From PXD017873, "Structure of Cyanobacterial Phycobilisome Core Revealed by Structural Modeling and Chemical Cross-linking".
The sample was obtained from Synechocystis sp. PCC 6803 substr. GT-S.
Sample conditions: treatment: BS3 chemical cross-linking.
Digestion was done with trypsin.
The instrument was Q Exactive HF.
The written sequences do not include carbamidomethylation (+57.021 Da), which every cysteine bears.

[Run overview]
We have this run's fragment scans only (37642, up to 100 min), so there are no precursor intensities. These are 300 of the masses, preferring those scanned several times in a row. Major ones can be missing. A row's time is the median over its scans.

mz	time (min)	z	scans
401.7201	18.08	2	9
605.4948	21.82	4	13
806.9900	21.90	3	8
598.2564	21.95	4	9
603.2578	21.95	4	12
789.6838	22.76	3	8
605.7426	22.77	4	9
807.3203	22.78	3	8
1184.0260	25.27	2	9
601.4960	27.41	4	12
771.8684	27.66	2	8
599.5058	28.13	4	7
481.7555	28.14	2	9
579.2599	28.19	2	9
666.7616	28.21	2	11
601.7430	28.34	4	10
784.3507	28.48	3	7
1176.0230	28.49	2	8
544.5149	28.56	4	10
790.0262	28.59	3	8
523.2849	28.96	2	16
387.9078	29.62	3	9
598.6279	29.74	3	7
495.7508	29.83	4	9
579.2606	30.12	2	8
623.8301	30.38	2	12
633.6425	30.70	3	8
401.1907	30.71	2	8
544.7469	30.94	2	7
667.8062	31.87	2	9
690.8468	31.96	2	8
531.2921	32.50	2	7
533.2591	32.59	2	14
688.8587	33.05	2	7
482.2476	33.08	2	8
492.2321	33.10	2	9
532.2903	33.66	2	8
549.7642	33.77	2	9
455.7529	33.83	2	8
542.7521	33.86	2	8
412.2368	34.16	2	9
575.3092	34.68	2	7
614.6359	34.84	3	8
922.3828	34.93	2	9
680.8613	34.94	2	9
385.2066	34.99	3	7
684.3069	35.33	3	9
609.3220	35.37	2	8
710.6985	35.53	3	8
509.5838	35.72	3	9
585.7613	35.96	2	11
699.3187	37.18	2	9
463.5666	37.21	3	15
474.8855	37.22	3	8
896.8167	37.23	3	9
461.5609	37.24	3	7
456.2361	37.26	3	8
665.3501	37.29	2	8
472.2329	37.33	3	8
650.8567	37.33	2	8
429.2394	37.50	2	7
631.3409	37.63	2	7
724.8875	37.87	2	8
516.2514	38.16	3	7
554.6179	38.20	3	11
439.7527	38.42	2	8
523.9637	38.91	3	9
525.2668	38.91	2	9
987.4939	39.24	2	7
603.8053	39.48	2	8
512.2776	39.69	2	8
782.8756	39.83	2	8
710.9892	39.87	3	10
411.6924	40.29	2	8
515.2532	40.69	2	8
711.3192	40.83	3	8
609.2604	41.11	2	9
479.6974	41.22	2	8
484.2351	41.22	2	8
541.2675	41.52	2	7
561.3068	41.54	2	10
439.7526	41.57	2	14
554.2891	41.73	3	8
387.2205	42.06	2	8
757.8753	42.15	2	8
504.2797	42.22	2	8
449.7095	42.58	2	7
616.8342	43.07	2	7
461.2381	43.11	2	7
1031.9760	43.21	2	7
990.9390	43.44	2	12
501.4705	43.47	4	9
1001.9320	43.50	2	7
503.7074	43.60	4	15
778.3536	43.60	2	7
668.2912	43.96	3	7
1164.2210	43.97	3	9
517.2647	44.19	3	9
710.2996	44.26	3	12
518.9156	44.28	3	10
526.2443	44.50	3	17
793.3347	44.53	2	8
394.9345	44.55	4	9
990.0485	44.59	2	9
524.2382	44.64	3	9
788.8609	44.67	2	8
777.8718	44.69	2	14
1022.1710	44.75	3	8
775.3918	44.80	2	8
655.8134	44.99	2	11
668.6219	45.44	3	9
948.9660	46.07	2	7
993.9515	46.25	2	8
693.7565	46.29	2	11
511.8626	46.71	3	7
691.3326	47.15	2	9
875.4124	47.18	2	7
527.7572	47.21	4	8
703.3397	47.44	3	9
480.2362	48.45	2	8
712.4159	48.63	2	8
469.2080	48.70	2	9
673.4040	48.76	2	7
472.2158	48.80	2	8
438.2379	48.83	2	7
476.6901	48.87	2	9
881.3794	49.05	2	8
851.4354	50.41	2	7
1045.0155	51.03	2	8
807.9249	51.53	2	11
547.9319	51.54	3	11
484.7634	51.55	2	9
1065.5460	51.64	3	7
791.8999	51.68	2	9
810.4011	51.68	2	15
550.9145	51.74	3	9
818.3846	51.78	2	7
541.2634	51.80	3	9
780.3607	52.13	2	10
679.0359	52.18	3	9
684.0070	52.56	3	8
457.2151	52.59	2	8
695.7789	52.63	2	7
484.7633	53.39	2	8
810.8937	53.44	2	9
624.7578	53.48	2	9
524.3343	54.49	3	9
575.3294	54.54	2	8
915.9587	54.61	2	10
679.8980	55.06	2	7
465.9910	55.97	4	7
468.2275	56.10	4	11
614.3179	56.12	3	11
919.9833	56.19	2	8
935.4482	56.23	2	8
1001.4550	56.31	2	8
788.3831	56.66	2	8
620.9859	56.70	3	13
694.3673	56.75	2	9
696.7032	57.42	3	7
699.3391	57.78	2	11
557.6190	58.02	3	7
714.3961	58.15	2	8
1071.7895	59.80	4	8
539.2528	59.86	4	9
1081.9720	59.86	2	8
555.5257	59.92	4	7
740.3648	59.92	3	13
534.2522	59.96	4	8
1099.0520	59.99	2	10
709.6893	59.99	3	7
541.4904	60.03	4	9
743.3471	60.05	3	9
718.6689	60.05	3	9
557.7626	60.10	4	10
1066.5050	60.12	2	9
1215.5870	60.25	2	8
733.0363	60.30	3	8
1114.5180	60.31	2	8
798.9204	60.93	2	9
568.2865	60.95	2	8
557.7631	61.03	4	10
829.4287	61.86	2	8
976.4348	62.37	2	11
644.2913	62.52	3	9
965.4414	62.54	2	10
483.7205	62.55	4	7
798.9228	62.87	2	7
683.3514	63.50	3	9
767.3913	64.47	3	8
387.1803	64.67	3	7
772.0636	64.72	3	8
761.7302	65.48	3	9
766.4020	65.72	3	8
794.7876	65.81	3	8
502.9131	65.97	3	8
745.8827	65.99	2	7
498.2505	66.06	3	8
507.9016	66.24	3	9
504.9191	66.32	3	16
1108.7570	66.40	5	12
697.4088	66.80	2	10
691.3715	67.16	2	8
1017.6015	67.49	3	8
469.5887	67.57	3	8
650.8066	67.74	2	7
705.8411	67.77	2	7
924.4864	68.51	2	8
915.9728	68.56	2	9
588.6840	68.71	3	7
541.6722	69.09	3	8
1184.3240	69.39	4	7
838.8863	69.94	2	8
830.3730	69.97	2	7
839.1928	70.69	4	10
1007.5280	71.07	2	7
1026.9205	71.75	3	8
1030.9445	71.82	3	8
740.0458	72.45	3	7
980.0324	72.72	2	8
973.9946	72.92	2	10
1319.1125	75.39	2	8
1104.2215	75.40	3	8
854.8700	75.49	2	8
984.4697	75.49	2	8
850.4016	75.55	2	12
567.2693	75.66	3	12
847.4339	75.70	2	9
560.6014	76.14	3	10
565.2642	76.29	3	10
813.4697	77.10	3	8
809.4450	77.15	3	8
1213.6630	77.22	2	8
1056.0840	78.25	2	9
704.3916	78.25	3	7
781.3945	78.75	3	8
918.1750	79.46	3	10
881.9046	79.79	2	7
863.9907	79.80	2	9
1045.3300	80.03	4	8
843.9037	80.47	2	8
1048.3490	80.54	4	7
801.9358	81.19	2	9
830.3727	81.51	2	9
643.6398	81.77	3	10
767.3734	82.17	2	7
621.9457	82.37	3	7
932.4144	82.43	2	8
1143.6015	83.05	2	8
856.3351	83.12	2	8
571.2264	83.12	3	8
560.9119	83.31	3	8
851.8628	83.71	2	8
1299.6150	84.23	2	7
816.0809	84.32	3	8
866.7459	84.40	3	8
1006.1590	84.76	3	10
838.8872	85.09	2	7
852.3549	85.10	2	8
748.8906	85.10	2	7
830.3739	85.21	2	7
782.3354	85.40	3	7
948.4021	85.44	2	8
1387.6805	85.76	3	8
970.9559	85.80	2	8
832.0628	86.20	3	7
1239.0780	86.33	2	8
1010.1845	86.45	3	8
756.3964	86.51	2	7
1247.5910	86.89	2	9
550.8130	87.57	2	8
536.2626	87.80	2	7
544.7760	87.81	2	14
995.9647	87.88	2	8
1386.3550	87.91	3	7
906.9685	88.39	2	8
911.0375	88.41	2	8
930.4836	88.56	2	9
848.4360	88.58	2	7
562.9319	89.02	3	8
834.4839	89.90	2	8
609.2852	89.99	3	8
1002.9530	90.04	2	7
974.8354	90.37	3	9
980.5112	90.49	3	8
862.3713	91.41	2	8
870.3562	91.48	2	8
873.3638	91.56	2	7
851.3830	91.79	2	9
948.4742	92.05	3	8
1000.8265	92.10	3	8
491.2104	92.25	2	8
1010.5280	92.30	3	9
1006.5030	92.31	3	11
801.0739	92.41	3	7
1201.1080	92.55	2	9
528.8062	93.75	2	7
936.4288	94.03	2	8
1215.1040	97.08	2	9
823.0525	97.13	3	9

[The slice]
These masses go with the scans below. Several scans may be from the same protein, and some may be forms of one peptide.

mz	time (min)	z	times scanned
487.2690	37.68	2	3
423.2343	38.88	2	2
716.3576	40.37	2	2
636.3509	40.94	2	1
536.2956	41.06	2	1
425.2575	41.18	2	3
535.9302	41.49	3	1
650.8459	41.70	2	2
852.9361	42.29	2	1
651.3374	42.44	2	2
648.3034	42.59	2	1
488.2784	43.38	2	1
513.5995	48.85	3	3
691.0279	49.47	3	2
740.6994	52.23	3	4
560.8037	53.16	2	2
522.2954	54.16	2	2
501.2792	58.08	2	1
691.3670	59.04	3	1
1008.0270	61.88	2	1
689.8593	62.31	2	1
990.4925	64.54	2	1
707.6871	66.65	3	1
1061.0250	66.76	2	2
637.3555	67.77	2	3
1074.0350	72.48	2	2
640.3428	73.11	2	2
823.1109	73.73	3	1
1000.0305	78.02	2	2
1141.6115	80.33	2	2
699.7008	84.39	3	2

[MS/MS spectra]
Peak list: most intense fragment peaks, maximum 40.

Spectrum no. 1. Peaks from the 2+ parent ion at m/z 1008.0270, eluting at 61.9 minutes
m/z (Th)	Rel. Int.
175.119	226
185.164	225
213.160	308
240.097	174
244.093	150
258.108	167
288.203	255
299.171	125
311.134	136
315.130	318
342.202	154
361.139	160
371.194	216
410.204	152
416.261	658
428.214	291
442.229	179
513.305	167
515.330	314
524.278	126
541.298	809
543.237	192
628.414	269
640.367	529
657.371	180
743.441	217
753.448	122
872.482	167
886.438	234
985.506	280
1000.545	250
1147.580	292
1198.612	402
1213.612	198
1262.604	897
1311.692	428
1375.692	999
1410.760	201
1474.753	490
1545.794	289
Peak labels:
175.119 → y1
288.203 → y2
416.261 → y3
515.330 → y4
628.414 → y5
743.441 → y6
872.482 → y7
1000.545 → y8
1147.580 → y9
1262.604 → y10
1375.692 → y11
1474.753 → y12
1545.794 → y13
213.160 → b2
342.202 → b3
541.298 → b5
640.367 → b6
753.448 → b7
1198.612 → y10-CH4SO
1311.692 → y11-CH4SO
1410.760 → y12-CH4SO
185.164 → a2
513.305 → a5
240.097 → EQ-H2O internal
258.108 → EQ internal
299.171 → QAV internal
371.194 → LEQ internal
428.214 → EQAV internal
442.229 → LEQA internal
Peptide call: VLEQAVIDM[Oxidation]QEDLVQLR
Estimated confidence: confident, 99%
Protein: Membrane-associated protein Vipp1 (vipp1, Q55707)

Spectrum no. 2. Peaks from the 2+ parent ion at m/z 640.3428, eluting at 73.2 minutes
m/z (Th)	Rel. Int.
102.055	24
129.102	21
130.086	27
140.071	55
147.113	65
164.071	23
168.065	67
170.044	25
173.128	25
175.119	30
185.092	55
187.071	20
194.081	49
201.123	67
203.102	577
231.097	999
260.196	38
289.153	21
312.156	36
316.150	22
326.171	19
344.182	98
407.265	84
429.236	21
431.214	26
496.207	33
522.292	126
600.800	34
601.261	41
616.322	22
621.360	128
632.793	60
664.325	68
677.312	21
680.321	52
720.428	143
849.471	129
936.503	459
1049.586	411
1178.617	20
Peak labels:
147.113 → y1
260.196 → y2
407.265 → y3
522.292 → y4
621.360 → y5
720.428 → y6
849.471 → y7
936.503 → y8
1049.586 → y9
231.097 → b2
344.182 → b3
431.214 → b4
129.102 → y1-H2O
130.086 → y1-NH3
326.171 → b3-H2O
203.102 → a2
173.128 → LS-CO internal
201.123 → LS internal
316.150 → SEV internal
429.236 → LSEV internal
102.055 → E immonium
Peptide call: TELSEVVDFLK
Estimated confidence: confident, 99%
Protein: ATP-dependent zinc metalloprotease FtsH 4 (ftsH4, P73437)

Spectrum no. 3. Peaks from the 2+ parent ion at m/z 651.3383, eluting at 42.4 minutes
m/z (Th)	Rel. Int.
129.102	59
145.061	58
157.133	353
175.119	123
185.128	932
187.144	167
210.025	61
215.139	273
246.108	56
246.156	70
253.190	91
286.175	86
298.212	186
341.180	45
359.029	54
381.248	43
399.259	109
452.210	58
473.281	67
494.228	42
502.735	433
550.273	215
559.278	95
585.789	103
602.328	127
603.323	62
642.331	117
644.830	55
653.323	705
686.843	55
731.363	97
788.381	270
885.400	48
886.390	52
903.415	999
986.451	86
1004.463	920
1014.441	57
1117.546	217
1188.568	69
Peak labels:
175.119 → y1
246.156 → y2
473.281 → y4
602.328 → y5
731.363 → y6
788.381 → y7
903.415 → y8
452.210 → y8++
1004.463 → y9
502.735 → y9++
1117.546 → y10
559.278 → y10++
185.128 → b2
298.212 → b3
399.259 → b4
885.400 → y8-H2O
886.390 → y8-NH3
986.451 → y9-H2O
550.273 → y10-H2O++
585.789 → y11-H2O++
381.248 → b4-H2O
157.133 → a2
642.331 → precursor-H2O++
187.144 → LT-CO internal
215.139 → LT internal
286.175 → ALT internal
Peptide call: LALTN[Deamidated]GEENLAR
Estimated confidence: confident, 99%
Protein: Membrane-associated protein Vipp1 (vipp1, Q55707)

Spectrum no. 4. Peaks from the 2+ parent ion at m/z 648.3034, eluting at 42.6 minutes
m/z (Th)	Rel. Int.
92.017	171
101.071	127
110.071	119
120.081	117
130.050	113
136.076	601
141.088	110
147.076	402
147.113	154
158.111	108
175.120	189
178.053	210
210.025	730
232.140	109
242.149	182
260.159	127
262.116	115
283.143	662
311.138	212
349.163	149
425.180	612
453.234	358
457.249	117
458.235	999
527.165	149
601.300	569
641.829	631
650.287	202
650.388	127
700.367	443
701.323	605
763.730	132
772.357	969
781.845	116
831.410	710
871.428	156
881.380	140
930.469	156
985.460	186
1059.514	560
Peak labels:
175.120 → y1
232.140 → y2
458.235 → y4
701.323 → y7
772.357 → y8
871.428 → y9
985.460 → y10
311.138 → b2
425.180 → b3
283.143 → a2
262.116 → FN internal
120.081 → F immonium
136.076 → Y immonium
Peptide call: YFNVAGADPEGR
Estimated confidence: confident, 99%
Protein: UDP-glucose 4-epimerase (galE, P72903)

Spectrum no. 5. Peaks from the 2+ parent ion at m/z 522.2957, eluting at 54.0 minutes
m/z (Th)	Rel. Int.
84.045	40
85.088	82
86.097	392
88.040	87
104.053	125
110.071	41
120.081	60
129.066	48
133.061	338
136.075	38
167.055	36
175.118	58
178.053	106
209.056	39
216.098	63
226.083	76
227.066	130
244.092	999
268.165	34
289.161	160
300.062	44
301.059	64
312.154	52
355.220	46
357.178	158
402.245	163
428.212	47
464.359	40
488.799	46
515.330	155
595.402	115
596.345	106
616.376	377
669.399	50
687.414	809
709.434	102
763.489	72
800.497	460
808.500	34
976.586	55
Peak labels:
175.118 → y1
289.161 → y3
402.245 → y4
515.330 → y5
616.376 → y6
687.414 → y7
800.497 → y8
244.092 → b2
357.178 → b3
428.212 → b4
669.399 → y7-H2O
226.083 → b2-H2O
227.066 → b2-NH3
88.040 → a1
216.098 → a2
84.045 → Q-NH3 immonium
86.097 → L/I immonium
Peptide call: DQIATLLGGR
Estimated confidence: confident, 99%
Protein: ATP-dependent zinc metalloprotease FtsH 4 (ftsH4, P73437)

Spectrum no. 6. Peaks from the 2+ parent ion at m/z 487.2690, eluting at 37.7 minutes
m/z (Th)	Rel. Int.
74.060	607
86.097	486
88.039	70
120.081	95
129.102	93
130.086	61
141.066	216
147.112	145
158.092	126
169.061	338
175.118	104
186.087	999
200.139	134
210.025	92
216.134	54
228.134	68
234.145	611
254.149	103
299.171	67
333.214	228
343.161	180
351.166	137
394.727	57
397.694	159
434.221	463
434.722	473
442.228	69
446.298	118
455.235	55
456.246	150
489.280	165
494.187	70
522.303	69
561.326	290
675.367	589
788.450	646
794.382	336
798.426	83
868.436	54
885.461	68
Peak labels:
147.112 → y1
234.145 → y2
333.214 → y3
446.298 → y4
561.326 → y5
675.367 → y6
788.450 → y7
394.727 → y7++
186.087 → b2
299.171 → b3
129.102 → y1-H2O
130.086 → y1-NH3
216.134 → y2-H2O
885.461 → y8-NH3
169.061 → b2-NH3
158.092 → a2
200.139 → NL-CO internal
228.134 → NL internal
343.161 → LND internal
442.228 → NDLV internal
456.246 → LNDL internal
86.097 → L/I immonium
88.039 → D immonium
Peptide call: ANLNDLVSK
Estimated confidence: confident, 99%
Protein: Membrane-associated protein Vipp1 (vipp1, Q55707)

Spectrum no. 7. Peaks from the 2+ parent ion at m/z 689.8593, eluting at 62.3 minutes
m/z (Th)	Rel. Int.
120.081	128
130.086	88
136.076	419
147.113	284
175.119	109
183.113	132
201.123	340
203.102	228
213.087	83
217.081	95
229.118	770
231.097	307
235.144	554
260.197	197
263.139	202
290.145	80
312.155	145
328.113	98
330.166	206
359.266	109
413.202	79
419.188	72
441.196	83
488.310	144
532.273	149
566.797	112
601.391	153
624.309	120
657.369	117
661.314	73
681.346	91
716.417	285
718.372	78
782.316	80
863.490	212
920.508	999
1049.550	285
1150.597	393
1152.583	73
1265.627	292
Peak labels:
147.113 → y1
260.197 → y2
359.266 → y3
488.310 → y4
601.391 → y5
716.417 → y6
863.490 → y7
920.508 → y8
1049.550 → y9
1150.597 → y10
1265.627 → y11
229.118 → b2
330.166 → b3
130.086 → y1-NH3
566.797 → y10-H2O++
624.309 → y11-H2O++
312.155 → b3-H2O
441.196 → b4-H2O
201.123 → a2
681.346 → precursor-NH3++
203.102 → TE-CO internal
213.087 → TE-H2O internal
217.081 → DT internal
231.097 → TE internal
120.081 → F immonium
Peptide call: IDTEGFDLEVIK
Estimated confidence: confident, 99%
Protein: Slr0909 protein (slr0909, Q55375)

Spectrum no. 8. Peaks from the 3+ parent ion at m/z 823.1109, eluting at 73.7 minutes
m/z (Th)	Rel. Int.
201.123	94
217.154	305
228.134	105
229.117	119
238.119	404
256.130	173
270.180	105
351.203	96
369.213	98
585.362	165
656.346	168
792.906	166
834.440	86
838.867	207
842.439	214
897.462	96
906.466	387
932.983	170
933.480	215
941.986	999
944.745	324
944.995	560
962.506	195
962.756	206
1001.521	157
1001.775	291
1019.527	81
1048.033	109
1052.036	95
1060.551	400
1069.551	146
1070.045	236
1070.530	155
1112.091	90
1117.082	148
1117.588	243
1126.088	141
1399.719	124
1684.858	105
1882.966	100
Peak labels:
217.154 → y2
585.362 → y6
229.117 → b2
1399.719 → b12
792.906 → b14++
842.439 → b15++
906.466 → b16++
1882.966 → b17
941.986 → b17++
1069.551 → b20++
1126.088 → b21++
897.462 → b16-H2O++
932.983 → b17-H2O++
933.480 → b17-NH3++
1060.551 → b20-H2O++
1117.082 → b21-H2O++
201.123 → a2
228.134 → QV internal
238.119 → PGT-H2O internal
256.130 → PGT internal
369.213 → PGTL internal
1070.045 → b20++ 13C
1117.588 → b21-H2O++ 13C
Peptide call: EVIEGEELHHLLGQVQAPGTLVV
Estimated confidence: probable, 90%
Protein: ATP-dependent zinc metalloprotease FtsH 4 (ftsH4, P73437)

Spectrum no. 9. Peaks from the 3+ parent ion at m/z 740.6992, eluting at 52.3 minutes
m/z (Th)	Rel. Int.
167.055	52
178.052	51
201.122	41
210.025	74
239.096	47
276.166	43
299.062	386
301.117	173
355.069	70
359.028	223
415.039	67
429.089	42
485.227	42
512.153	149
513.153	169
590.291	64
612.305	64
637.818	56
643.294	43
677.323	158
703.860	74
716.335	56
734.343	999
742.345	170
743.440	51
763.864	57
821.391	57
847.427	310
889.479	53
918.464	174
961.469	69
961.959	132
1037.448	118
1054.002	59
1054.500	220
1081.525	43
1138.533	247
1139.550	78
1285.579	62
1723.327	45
Peak labels:
276.166 → y2
590.291 → y5
677.323 → y6
734.343 → y7
847.427 → y8
918.464 → y9
1081.525 → y10
1138.533 → y11
961.469 → y18++
1054.002 → y20++
485.227 → b9++
1139.550 → b11
716.335 → y7-H2O
1285.579 → b12-NH3
643.294 → b12-NH3++
763.864 → b15-NH3++
Peptide call: LGQNSNFHALGYALGSANETR
Estimated confidence: confident, 99%
Protein: Slr0909 protein (slr0909, Q55375)

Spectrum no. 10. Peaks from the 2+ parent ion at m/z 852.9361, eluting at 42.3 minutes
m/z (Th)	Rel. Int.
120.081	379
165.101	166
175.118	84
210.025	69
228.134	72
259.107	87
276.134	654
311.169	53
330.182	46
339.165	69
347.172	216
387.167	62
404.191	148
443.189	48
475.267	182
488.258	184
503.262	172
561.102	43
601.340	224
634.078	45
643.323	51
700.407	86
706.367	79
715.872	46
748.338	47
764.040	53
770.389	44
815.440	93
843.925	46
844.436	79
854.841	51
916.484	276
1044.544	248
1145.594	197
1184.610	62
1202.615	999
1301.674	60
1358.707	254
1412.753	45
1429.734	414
Peak labels:
175.118 → y1
488.258 → y4
601.340 → y5
700.407 → y6
815.440 → y7
916.484 → y8
1044.544 → y9
1145.594 → y10
1202.615 → y11
1301.674 → y12
1358.707 → y13
1429.734 → y14
276.134 → b2
347.172 → b3
404.191 → b4
503.262 → b5
1184.610 → y11-H2O
706.367 → y14-H2O++
770.389 → y15-H2O++
259.107 → b2-NH3
387.167 → b4-NH3
643.323 → b7-H2O
475.267 → a5
843.925 → precursor-H2O++
844.436 → precursor-NH3++
228.134 → IN internal
120.081 → F immonium
Peptide call: FQAGVGTQTDVINAQR
Estimated confidence: confident, 99%
Protein: Slr1270 protein (slr1270, P74182)

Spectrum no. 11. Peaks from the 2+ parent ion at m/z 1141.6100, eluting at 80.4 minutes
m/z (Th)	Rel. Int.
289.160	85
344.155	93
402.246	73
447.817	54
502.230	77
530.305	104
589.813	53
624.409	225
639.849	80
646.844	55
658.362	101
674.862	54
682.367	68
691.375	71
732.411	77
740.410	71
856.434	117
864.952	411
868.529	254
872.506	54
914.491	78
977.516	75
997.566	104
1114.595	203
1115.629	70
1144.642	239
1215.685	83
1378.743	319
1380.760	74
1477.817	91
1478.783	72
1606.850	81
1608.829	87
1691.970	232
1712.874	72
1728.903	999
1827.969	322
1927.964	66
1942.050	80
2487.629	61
Peak labels:
624.409 → y6
868.529 → y8
997.566 → y9
1144.642 → y10
1215.685 → y11
1378.743 → y12
1477.817 → y13
1606.850 → y14
1927.964 → y17
658.362 → b6-H2O
Peptide call: LLQTGYEVYAFEPFPPVLAK
Estimated confidence: probable, 90%
Protein: Slr0909 protein (slr0909, Q55375)

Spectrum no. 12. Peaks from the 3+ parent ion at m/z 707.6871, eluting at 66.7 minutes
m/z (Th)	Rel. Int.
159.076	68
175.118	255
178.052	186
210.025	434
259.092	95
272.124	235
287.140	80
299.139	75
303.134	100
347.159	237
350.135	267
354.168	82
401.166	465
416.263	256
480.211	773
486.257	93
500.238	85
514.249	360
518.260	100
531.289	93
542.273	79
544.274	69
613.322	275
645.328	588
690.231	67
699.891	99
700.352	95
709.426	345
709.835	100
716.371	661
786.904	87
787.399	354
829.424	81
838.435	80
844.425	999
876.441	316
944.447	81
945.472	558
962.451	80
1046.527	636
Peak labels:
175.118 → y1
416.263 → y3
531.289 → y4
645.328 → y5
716.371 → y6
787.399 → y7
844.425 → y8
945.472 → y9
1046.527 → y10
272.124 → b3
401.166 → b4
514.249 → b5
613.322 → b6
962.451 → b9
944.447 → b9-H2O
486.257 → a5
159.076 → TG internal
259.092 → EE internal
350.135 → FDS internal
Peptide call: AAEEIVFDSITTGAANDLQR
Estimated confidence: confident, 99%
Protein: ATP-dependent zinc metalloprotease FtsH 4 (ftsH4, P73437)

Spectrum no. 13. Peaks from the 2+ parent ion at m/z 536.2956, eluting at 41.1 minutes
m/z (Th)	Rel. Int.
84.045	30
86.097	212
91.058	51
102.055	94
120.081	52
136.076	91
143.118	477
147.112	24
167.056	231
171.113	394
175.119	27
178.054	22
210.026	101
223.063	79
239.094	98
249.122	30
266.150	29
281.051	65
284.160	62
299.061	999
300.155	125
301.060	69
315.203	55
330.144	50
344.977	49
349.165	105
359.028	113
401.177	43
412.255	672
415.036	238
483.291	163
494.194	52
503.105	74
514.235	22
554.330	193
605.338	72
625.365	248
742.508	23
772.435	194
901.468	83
Peak labels:
147.112 → y1
315.203 → y3
412.255 → y4
483.291 → y5
554.330 → y6
625.365 → y7
772.435 → y8
901.468 → y9
171.113 → b2
300.155 → b3
143.118 → a2
266.150 → APP internal
84.045 → E-H2O immonium
86.097 → L/I immonium
102.055 → E immonium
120.081 → F immonium
Peptide call: GIEFAAAPPAK
Estimated confidence: confident, 99%
Protein: ATP-dependent zinc metalloprotease FtsH 4 (ftsH4, P73437)

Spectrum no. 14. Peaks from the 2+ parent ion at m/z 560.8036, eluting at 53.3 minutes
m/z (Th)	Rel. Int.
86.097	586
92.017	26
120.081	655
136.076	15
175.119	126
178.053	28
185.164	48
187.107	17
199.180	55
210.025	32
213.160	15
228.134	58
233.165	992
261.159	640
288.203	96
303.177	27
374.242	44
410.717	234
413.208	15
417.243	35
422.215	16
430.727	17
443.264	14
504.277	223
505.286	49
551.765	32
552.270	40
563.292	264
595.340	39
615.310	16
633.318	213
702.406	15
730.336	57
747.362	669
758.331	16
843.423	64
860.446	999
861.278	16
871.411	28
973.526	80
Peak labels:
175.119 → y1
288.203 → y2
417.243 → y3
504.277 → y4
633.318 → y5
747.362 → y6
860.446 → y7
430.727 → y7++
973.526 → y8
261.159 → b2
374.242 → b3
615.310 → y5-H2O
730.336 → y6-NH3
843.423 → y7-NH3
422.215 → y7-NH3++
233.165 → a2
228.134 → LN internal
86.097 → L/I immonium
120.081 → F immonium
Peptide call: FLLNESELR
Estimated confidence: confident, 99%
Protein: ATP-dependent zinc metalloprotease FtsH 4 (ftsH4, P73437)

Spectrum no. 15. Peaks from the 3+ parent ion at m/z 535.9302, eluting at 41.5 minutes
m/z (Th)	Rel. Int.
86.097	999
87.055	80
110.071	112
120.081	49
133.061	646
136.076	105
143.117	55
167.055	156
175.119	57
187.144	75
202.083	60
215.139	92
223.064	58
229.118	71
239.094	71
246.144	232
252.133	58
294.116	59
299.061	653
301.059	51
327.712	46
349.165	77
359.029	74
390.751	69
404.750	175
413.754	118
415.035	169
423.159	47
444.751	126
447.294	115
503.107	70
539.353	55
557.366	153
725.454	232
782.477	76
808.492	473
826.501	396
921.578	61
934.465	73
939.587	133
Peak labels:
175.119 → y1
934.465 → y7
202.083 → b2
86.097 → L/I immonium
87.055 → N immonium
110.071 → H immonium
120.081 → F immonium
136.076 → Y immonium
Peptide call: SNGYIHQEFQNIR
Estimated confidence: probable, 90%
Protein: Slr0909 protein (slr0909, Q55375)

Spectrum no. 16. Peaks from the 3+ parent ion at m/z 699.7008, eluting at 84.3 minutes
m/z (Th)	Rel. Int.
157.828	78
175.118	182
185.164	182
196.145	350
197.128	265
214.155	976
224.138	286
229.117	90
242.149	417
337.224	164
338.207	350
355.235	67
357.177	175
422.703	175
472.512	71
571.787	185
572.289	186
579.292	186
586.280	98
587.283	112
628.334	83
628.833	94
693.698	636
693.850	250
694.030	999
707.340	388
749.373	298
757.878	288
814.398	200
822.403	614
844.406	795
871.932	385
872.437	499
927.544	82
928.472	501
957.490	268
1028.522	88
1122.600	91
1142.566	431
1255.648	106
Peak labels:
175.118 → y1
579.292 → y4
707.340 → y5
844.406 → y6
422.703 → y6++
957.490 → y7
1028.522 → y8
1142.566 → y9
571.787 → y9++
1255.648 → y10
628.334 → y10++
693.850 → y11++
757.878 → y12++
822.403 → y13++
871.932 → y14++
928.472 → y15++
242.149 → b2
355.235 → b3
749.373 → y12-NH3++
224.138 → b2-H2O
337.224 → b3-H2O
338.207 → b3-NH3
1122.600 → b10-H2O
214.155 → a2
693.698 → precursor-H2O+++
694.030 → precursor-NH3+++
229.117 → VE internal
357.177 → VEQ internal
572.289 → y9++ 13C
628.833 → y10++ 13C
872.437 → y14++ 13C
Peptide call: QIIVEQMINAIHQEFQR
Estimated confidence: confident, 99%
Protein: Slr0909 protein (slr0909, Q55375)

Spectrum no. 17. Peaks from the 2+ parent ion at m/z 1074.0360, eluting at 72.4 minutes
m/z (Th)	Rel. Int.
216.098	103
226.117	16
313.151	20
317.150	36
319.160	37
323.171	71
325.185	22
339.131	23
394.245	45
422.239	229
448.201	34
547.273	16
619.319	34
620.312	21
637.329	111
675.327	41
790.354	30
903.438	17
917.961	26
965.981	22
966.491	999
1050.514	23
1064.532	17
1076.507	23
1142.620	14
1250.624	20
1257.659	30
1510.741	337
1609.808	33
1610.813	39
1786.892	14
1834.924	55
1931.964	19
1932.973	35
Peak labels:
319.160 → y3
448.201 → y4
547.273 → y5
675.327 → y6
790.354 → y7
903.438 → y8
1050.514 → y9
1250.624 → y11
1510.741 → y13
1609.808 → y14
1834.924 → y16
917.961 → y16++
1931.964 → y17
966.491 → y17++
216.098 → b2
313.151 → b3
637.329 → b6
619.319 → b6-H2O
620.312 → b6-NH3
226.117 → QP internal
323.171 → QPP internal
325.185 → PQV internal
422.239 → PPQV internal
1610.813 → y14 13C
1932.973 → y17 13C
Peptide call: SQPPQVPYSLFIDQVEGDK
Estimated confidence: confident, 99%
Protein: ATP-dependent zinc metalloprotease FtsH 4 (ftsH4, P73437)

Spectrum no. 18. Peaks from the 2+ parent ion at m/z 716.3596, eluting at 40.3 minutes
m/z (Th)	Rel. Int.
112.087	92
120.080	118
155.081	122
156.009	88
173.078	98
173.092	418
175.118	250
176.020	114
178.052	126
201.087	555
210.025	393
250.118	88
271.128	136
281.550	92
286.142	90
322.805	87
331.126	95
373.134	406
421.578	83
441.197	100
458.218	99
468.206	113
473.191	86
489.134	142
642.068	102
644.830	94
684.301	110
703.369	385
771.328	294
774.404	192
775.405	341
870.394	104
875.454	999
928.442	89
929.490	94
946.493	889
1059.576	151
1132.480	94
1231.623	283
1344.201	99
Peak labels:
175.118 → y1
703.369 → y6
774.404 → y7
875.454 → y8
946.493 → y9
1059.576 → y10
1231.623 → y12
201.087 → b2
373.134 → b4
468.206 → b5-H2O
173.092 → a2
112.087 → R-NH3 immonium
Peptide call: AEGDLATANEALTR
Estimated confidence: confident, 99%
Protein: Slr1270 protein (slr1270, P74182)

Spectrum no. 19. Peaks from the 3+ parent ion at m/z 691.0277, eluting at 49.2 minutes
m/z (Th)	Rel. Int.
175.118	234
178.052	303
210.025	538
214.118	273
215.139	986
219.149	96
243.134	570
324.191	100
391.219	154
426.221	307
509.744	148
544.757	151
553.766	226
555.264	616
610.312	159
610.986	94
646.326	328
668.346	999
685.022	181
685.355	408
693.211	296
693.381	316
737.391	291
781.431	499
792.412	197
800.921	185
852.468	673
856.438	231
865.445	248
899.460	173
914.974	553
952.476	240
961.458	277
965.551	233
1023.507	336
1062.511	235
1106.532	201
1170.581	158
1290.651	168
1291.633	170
Peak labels:
175.118 → y1
426.221 → y3
555.264 → y4
668.346 → y5
781.431 → y6
391.219 → y6++
852.468 → y7
965.551 → y8
800.921 → y14++
865.445 → y15++
914.974 → y16++
243.134 → b2
1106.532 → b10
553.766 → b10++
610.312 → b11++
1290.651 → b12
792.412 → y14-NH3++
856.438 → y15-H2O++
324.191 → b3-H2O
544.757 → b10-H2O++
215.139 → a2
685.022 → precursor-H2O+++
685.355 → precursor-NH3+++
Peptide call: EIVEQGHNQALAILEHNR
Estimated confidence: confident, 99%
Protein: ATP-dependent zinc metalloprotease FtsH 4 (ftsH4, P73437)

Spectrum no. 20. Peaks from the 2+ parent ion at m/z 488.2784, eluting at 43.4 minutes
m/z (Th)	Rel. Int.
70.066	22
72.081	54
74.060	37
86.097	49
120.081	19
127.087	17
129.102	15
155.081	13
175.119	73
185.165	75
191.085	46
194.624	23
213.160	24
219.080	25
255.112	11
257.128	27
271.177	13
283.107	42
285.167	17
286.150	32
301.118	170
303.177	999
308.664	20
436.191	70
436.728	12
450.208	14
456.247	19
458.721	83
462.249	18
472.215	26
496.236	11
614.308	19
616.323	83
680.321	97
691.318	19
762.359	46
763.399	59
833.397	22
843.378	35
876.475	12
Peak labels:
496.236 → y4
763.399 → y7
876.475 → y8
213.160 → b2
129.102 → y1-H2O
185.165 → a2
70.066 → P immonium
72.081 → V immonium
86.097 → L/I immonium
Peptide call: VLGPLAYDK
Estimated confidence: probable, 90%
Protein: ATP-dependent zinc metalloprotease FtsH 4 (ftsH4, P73437)

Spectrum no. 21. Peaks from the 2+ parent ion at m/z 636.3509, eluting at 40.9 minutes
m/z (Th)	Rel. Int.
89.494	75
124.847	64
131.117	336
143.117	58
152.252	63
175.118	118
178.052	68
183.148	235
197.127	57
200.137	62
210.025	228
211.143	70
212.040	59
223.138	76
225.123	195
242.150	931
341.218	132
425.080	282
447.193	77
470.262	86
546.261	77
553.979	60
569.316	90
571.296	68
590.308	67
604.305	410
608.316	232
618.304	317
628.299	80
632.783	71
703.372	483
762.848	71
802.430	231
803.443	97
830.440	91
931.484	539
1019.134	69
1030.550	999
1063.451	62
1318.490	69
Peak labels:
175.118 → y1
604.305 → y5
703.372 → y6
931.484 → y8
1030.550 → y9
242.150 → b2
341.218 → b3
470.262 → b4
571.296 → y10-NH3++
225.123 → b2-NH3
Peptide call: LQVEVVAEQTR
Estimated confidence: confident, 99%
Protein: Slr1270 protein (slr1270, P74182)

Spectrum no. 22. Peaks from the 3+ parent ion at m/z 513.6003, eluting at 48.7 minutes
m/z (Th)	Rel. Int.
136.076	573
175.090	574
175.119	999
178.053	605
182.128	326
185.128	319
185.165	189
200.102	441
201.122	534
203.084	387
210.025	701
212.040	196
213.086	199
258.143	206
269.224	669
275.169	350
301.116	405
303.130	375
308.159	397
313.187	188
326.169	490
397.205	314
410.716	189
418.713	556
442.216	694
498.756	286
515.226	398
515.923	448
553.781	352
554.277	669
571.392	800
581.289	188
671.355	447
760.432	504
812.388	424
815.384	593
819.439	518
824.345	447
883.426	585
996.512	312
Peak labels:
275.169 → y2
812.388 → y7
883.426 → y8
442.216 → y8++
996.512 → y9
498.756 → y9++
258.143 → y2-NH3
553.781 → y10-H2O++
554.277 → y10-NH3++
213.086 → b2-H2O
326.169 → b3-H2O
397.205 → b4-H2O
313.187 → LAQ internal
Peptide call: ETLAQIAADVHDQK
Estimated confidence: probable, 90%
Protein: Slr0909 protein (slr0909, Q55375)

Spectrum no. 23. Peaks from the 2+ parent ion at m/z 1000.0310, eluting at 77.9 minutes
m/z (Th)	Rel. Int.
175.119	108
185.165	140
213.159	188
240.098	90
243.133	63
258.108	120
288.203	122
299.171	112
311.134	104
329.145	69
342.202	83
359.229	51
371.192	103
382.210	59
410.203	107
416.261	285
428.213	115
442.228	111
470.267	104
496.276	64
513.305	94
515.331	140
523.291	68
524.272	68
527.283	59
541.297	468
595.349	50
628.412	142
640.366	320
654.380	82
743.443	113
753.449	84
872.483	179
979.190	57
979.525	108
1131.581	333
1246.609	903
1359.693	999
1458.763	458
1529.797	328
Relative to scan 1, this peptide measures about 15.99 Da lighter. Recurring here: scan 1's b7, y1, y2, y3, y4, y5, y6 and y7. Moved by the same mass: scan 1's y9 to 1131.581, y10 to 1246.609, y11 to 1359.693, y12 to 1458.763, y13 to 1529.797.
Peak labels:
175.119 → y1
288.203 → y2
416.261 → y3
515.331 → y4
628.412 → y5
743.443 → y6
872.483 → y7
1131.581 → y9
1246.609 → y10
1359.693 → y11
1458.763 → y12
1529.797 → y13
213.159 → b2
342.202 → b3
541.297 → b5
640.366 → b6
753.449 → b7
523.291 → b5-H2O
524.272 → b5-NH3
185.165 → a2
513.305 → a5
240.098 → EQ-H2O internal
243.133 → LE internal
258.108 → EQ internal
299.171 → QAV internal
311.134 → EQA-H2O internal
329.145 → EQA internal
371.192 → LEQ internal
428.213 → EQAV internal
442.228 → LEQA internal
Peptide call: VLEQAVIDMQEDLVQLR
Estimated confidence: confident, 99%
Protein: Membrane-associated protein Vipp1 (vipp1, Q55707)

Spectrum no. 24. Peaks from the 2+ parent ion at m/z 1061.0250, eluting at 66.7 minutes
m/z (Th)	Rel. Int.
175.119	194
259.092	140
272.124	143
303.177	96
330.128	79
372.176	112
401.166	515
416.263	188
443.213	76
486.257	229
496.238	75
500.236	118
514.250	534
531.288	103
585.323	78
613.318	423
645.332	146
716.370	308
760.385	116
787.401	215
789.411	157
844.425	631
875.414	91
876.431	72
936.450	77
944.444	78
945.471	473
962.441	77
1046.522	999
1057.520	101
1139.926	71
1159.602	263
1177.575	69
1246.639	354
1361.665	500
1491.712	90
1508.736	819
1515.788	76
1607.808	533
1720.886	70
The same neutral mass as scan 12, at another charge and at about the same time. Recurring here: that scan's y3, y4, y5, y6, y7, y8, y9 and y10.
Peak labels:
175.119 → y1
303.177 → y2
416.263 → y3
531.288 → y4
645.332 → y5
716.370 → y6
787.401 → y7
844.425 → y8
945.471 → y9
1046.522 → y10
1159.602 → y11
1246.639 → y12
1361.665 → y13
1508.736 → y14
1607.808 → y15
1720.886 → y16
272.124 → b3
401.166 → b4
514.250 → b5
613.318 → b6
760.385 → b7
875.414 → b8
962.441 → b9
1491.712 → y14-NH3
496.238 → b5-H2O
944.444 → b9-H2O
1057.520 → b10-H2O
486.257 → a5
585.323 → a6
259.092 → EE internal
330.128 → AEE internal
372.176 → EEI internal
443.213 → AEEI internal
Peptide call: AAEEIVFDSITTGAANDLQR
Estimated confidence: confident, 99%
Protein: ATP-dependent zinc metalloprotease FtsH 4 (ftsH4, P73437)

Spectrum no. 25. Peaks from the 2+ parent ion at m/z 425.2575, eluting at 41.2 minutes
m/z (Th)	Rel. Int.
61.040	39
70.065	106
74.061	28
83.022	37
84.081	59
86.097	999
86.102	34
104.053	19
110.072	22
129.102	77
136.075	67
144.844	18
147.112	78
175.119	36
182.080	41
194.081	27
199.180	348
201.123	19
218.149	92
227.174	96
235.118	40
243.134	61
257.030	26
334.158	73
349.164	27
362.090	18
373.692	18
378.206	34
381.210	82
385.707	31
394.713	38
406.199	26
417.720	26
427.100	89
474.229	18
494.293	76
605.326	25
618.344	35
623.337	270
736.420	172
Peak labels:
147.112 → y1
218.149 → y2
381.210 → y3
494.293 → y4
623.337 → y5
736.420 → y6
227.174 → b2
129.102 → y1-H2O
201.123 → y2-NH3
605.326 → y5-H2O
199.180 → a2
243.134 → LE internal
84.081 → K-NH3 immonium
86.097 → L/I immonium
136.075 → Y immonium
Peptide call: ILEIYAK
Estimated confidence: confident, 99%
Protein: ATP-dependent zinc metalloprotease FtsH 4 (ftsH4, P73437)

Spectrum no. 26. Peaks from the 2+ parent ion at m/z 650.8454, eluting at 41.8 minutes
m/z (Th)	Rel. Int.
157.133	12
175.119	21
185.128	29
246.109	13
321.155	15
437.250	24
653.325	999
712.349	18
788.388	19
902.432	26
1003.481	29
Against scan 3, this peptide measures about 0.99 Da lighter. The peaks in common include that scan's b2, y1 and y7. Shifted by that mass: that scan's y8 to 902.432, y9 to 1003.481.
Peak labels:
175.119 → y1
788.388 → y7
902.432 → y8
1003.481 → y9
185.128 → b2
157.133 → a2
Peptide call: LALTNGEENLAR
Estimated confidence: probable, 90%
Protein: Membrane-associated protein Vipp1 (vipp1, Q55707)

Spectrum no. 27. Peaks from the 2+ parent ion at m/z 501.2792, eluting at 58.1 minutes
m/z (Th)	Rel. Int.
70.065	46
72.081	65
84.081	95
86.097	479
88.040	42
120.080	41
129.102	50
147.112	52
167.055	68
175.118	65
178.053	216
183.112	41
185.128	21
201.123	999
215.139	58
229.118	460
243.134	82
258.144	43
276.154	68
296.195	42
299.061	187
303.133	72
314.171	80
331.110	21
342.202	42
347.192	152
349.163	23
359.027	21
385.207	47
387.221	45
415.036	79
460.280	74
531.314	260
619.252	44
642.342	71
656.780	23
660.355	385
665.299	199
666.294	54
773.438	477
Peak labels:
147.112 → y1
276.154 → y2
347.192 → y3
460.280 → y4
531.314 → y5
660.355 → y6
773.438 → y7
387.221 → y7++
229.118 → b2
342.202 → b3
129.102 → y1-H2O
258.144 → y2-H2O
642.342 → y6-H2O
88.040 → a1
201.123 → a2
185.128 → AI internal
215.139 → LE-CO internal
243.134 → LE internal
314.171 → LEA internal
385.207 → EAIA internal
84.081 → K-NH3 immonium
86.097 → L/I immonium
Peptide call: DLLEAIAEK
Estimated confidence: confident, 99%
Protein: ATP-dependent zinc metalloprotease FtsH 4 (ftsH4, P73437)

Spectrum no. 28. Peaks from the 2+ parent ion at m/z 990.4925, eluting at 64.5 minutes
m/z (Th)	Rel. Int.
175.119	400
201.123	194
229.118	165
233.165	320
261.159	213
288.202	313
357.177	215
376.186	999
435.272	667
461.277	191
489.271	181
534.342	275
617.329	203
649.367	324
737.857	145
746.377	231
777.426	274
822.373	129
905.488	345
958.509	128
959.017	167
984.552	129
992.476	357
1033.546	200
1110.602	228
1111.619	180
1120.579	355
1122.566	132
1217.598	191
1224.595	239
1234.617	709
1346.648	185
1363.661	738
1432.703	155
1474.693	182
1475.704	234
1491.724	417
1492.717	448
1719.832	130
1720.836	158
Peak labels:
175.119 → y1
288.202 → y2
435.272 → y3
534.342 → y4
649.367 → y5
777.426 → y6
905.488 → y7
1033.546 → y8
1120.579 → y9
1234.617 → y10
1363.661 → y11
1491.724 → y12
1719.832 → y14
261.159 → b2
376.186 → b3
489.271 → b4
617.329 → b5
746.377 → b6
1217.598 → y10-NH3
1474.693 → y12-NH3
737.857 → y12-NH3++
233.165 → a2
461.277 → a4
201.123 → LD-CO internal
229.118 → LD internal
357.177 → DLQ internal
1475.704 → y12-NH3 13C
1492.717 → y12 13C
1720.836 → y14 13C
Peptide call: FLDLQENSQQQDVFLR
Estimated confidence: confident, 99%
Protein: Slr0909 protein (slr0909, Q55375)

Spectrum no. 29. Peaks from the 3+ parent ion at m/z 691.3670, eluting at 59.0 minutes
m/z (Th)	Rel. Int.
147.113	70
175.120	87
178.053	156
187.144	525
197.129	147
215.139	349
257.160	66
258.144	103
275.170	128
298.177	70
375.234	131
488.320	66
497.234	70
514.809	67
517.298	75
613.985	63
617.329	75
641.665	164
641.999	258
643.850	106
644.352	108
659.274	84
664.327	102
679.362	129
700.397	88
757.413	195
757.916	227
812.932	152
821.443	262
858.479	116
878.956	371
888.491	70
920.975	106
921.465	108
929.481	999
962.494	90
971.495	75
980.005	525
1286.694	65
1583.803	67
Peak labels:
147.113 → y1
275.170 → y2
517.298 → y4
514.809 → y8++
1286.694 → y10
643.850 → y10++
700.397 → y11++
757.413 → y12++
821.443 → y13++
878.956 → y14++
929.481 → y15++
980.005 → y16++
215.139 → b2
257.160 → y2-H2O
258.144 → y2-NH3
812.932 → y13-NH3++
920.975 → y15-NH3++
971.495 → y16-NH3++
197.129 → b2-H2O
298.177 → b3-H2O
187.144 → a2
644.352 → y10++ 13C
757.916 → y12++ 13C
Peptide call: ITTDQNLEEIRLELEQK
Estimated confidence: confident, 99%
Protein: Slr0909 protein (slr0909, Q55375)

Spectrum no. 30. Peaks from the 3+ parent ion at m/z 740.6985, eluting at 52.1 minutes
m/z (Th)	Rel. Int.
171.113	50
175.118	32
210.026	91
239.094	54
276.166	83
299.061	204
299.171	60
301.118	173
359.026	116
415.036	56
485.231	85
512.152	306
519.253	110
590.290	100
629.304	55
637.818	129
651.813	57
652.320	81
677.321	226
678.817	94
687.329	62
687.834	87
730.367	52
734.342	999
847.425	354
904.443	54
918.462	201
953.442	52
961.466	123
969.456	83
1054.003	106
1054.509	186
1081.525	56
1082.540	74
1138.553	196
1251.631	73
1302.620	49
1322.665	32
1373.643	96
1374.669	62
Same precursor as scan 9 and at about the same time. Recurring here: scan 9's y6, y7, y8, y9, y10, y11, y18++ and y20++.
Peak labels:
175.118 → y1
276.166 → y2
519.253 → y4
590.290 → y5
677.321 → y6
734.342 → y7
847.425 → y8
918.462 → y9
1081.525 → y10
1138.553 → y11
1251.631 → y12
1322.665 → y13
730.367 → y14++
904.443 → y17++
961.466 → y18++
1054.003 → y20++
171.113 → b2
299.171 → b3
969.456 → b9
485.231 → b9++
1082.540 → b10
1302.620 → b12
651.813 → b12++
1373.643 → b13
687.329 → b13++
678.817 → b13-NH3++
652.320 → b12++ 13C
687.834 → b13++ 13C
1054.509 → y20++ 13C
Peptide call: LGQNSNFHALGYALGSANETR
Estimated confidence: confident, 99%
Protein: Slr0909 protein (slr0909, Q55375)

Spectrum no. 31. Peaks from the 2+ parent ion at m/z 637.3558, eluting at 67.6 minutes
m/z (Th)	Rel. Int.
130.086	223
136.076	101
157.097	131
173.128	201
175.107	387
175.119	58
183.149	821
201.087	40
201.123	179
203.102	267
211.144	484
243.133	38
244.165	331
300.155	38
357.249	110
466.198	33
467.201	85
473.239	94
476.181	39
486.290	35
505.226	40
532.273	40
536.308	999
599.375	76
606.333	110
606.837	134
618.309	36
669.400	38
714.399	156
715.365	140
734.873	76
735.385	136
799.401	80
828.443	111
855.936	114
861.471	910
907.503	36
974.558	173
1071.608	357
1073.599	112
Peak labels:
244.165 → y2
357.249 → y3
486.290 → y4
599.375 → y5
714.399 → y6
861.471 → y7
974.558 → y8
1071.608 → y9
536.308 → y9++
203.102 → b2
300.155 → b3
130.086 → y1-NH3
175.107 → a2
183.149 → PI-CO internal
211.144 → PI internal
243.133 → LE internal
473.239 → PIFD internal
505.226 → FDLE internal
715.365 → PIFDLE internal
Peptide call: TTPIFDLELPK
Estimated confidence: confident, 99%
Protein: ATP-dependent zinc metalloprotease FtsH 4 (ftsH4, P73437)

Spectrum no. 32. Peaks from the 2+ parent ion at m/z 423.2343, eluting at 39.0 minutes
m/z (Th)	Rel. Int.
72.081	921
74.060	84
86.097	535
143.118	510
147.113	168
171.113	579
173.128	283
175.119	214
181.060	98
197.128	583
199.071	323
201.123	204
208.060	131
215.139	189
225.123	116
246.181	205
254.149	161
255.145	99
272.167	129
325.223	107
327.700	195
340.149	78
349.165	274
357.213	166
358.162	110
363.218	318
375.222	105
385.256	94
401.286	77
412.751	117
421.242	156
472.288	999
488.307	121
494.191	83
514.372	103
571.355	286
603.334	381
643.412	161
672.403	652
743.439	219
Peak labels:
147.113 → y1
246.181 → y2
375.222 → y3
488.307 → y4
603.334 → y5
358.162 → b3
357.213 → y3-H2O
225.123 → b2-H2O
340.149 → b3-H2O
215.139 → a2
72.081 → V immonium
86.097 → L/I immonium
Peptide call: EIDLEVK
Estimated confidence: confident, 99%
Protein: ATP-dependent zinc metalloprotease FtsH 4 (ftsH4, P73437)
Likely interfering peptide: VATVSLPR/2 at m/z 421.76, with b2 171.113, y1 175.119, y3 385.256, y4 472.288, y5 571.355, y6 672.403, y7 743.439

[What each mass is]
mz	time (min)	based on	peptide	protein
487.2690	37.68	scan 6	ANLNDLVSK	vipp1
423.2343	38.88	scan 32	EIDLEVK	ftsH4
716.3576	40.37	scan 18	AEGDLATANEALTR	Slr1270 protein (P74182)
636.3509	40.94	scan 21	LQVEVVAEQTR	Slr1270 protein (P74182)
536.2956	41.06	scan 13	GIEFAAAPPAK	ftsH4
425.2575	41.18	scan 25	ILEIYAK	ftsH4
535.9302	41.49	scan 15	SNGYIHQEFQNIR	Slr0909 protein (Q55375)
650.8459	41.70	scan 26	LALTNGEENLAR	vipp1
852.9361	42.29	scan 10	FQAGVGTQTDVINAQR	Slr1270 protein (P74182)
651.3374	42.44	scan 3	LALTN[Deamidated]GEENLAR	vipp1
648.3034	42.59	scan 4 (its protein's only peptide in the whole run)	YFNVAGADPEGR	galE (rests on one peptide)
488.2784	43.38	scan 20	VLGPLAYDK	ftsH4
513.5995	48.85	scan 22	ETLAQIAADVHDQK	Slr0909 protein (Q55375)
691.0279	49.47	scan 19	EIVEQGHNQALAILEHNR	ftsH4
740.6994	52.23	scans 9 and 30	LGQNSNFHALGYALGSANETR	Slr0909 protein (Q55375)
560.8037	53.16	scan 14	FLLNESELR	ftsH4
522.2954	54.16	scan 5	DQIATLLGGR	ftsH4
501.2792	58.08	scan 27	DLLEAIAEK	ftsH4
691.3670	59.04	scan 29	ITTDQNLEEIRLELEQK	Slr0909 protein (Q55375)
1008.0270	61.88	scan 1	VLEQAVIDM[Oxidation]QEDLVQLR	vipp1
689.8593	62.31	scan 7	IDTEGFDLEVIK	Slr0909 protein (Q55375)
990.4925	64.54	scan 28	FLDLQENSQQQDVFLR	Slr0909 protein (Q55375)
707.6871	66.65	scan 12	AAEEIVFDSITTGAANDLQR	ftsH4
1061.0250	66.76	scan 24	AAEEIVFDSITTGAANDLQR	ftsH4
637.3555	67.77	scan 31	TTPIFDLELPK	ftsH4
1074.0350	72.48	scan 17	SQPPQVPYSLFIDQVEGDK	ftsH4
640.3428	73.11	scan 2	TELSEVVDFLK	ftsH4
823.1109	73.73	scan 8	EVIEGEELHHLLGQVQAPGTLVV	ftsH4
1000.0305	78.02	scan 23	VLEQAVIDMQEDLVQLR	vipp1
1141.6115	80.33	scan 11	LLQTGYEVYAFEPFPPVLAK	Slr0909 protein (Q55375)
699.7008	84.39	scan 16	QIIVEQMINAIHQEFQR	Slr0909 protein (Q55375)

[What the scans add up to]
- Scans 1, 3, 6, 23 and 26: 3 peptides of Membrane-associated protein Vipp1 (vipp1, Q55707). These scans cover residues 13-21, 28-44 and 77-88 of its 267 residues.
- Scans 2, 5, 8, 12, 13, 14, 17, 19, 20, 24, 25, 27, 31 and 32: 13 peptides of ATP-dependent zinc metalloprotease FtsH 4 (ftsH4, P73437). These scans cover residues 37-55, 90-100, 106-116, 184-194, 354-360, 480-518, 535-543, 568-601 and 606-628 of its 628 residues.
- Scans 7, 9, 11, 15, 16, 22, 28, 29 and 30: 8 peptides of Slr0909 protein (slr0909, Q55375). These scans cover residues 38-54, 90-106, 114-126, 158-187, 231-250, 255-275 and 338-349 of its 450 residues.
- Scans 10, 18 and 21: 3 peptides of Slr1270 protein (slr1270, P74182). These scans cover residues 216-226, 277-290 and 471-486 of its 526 residues.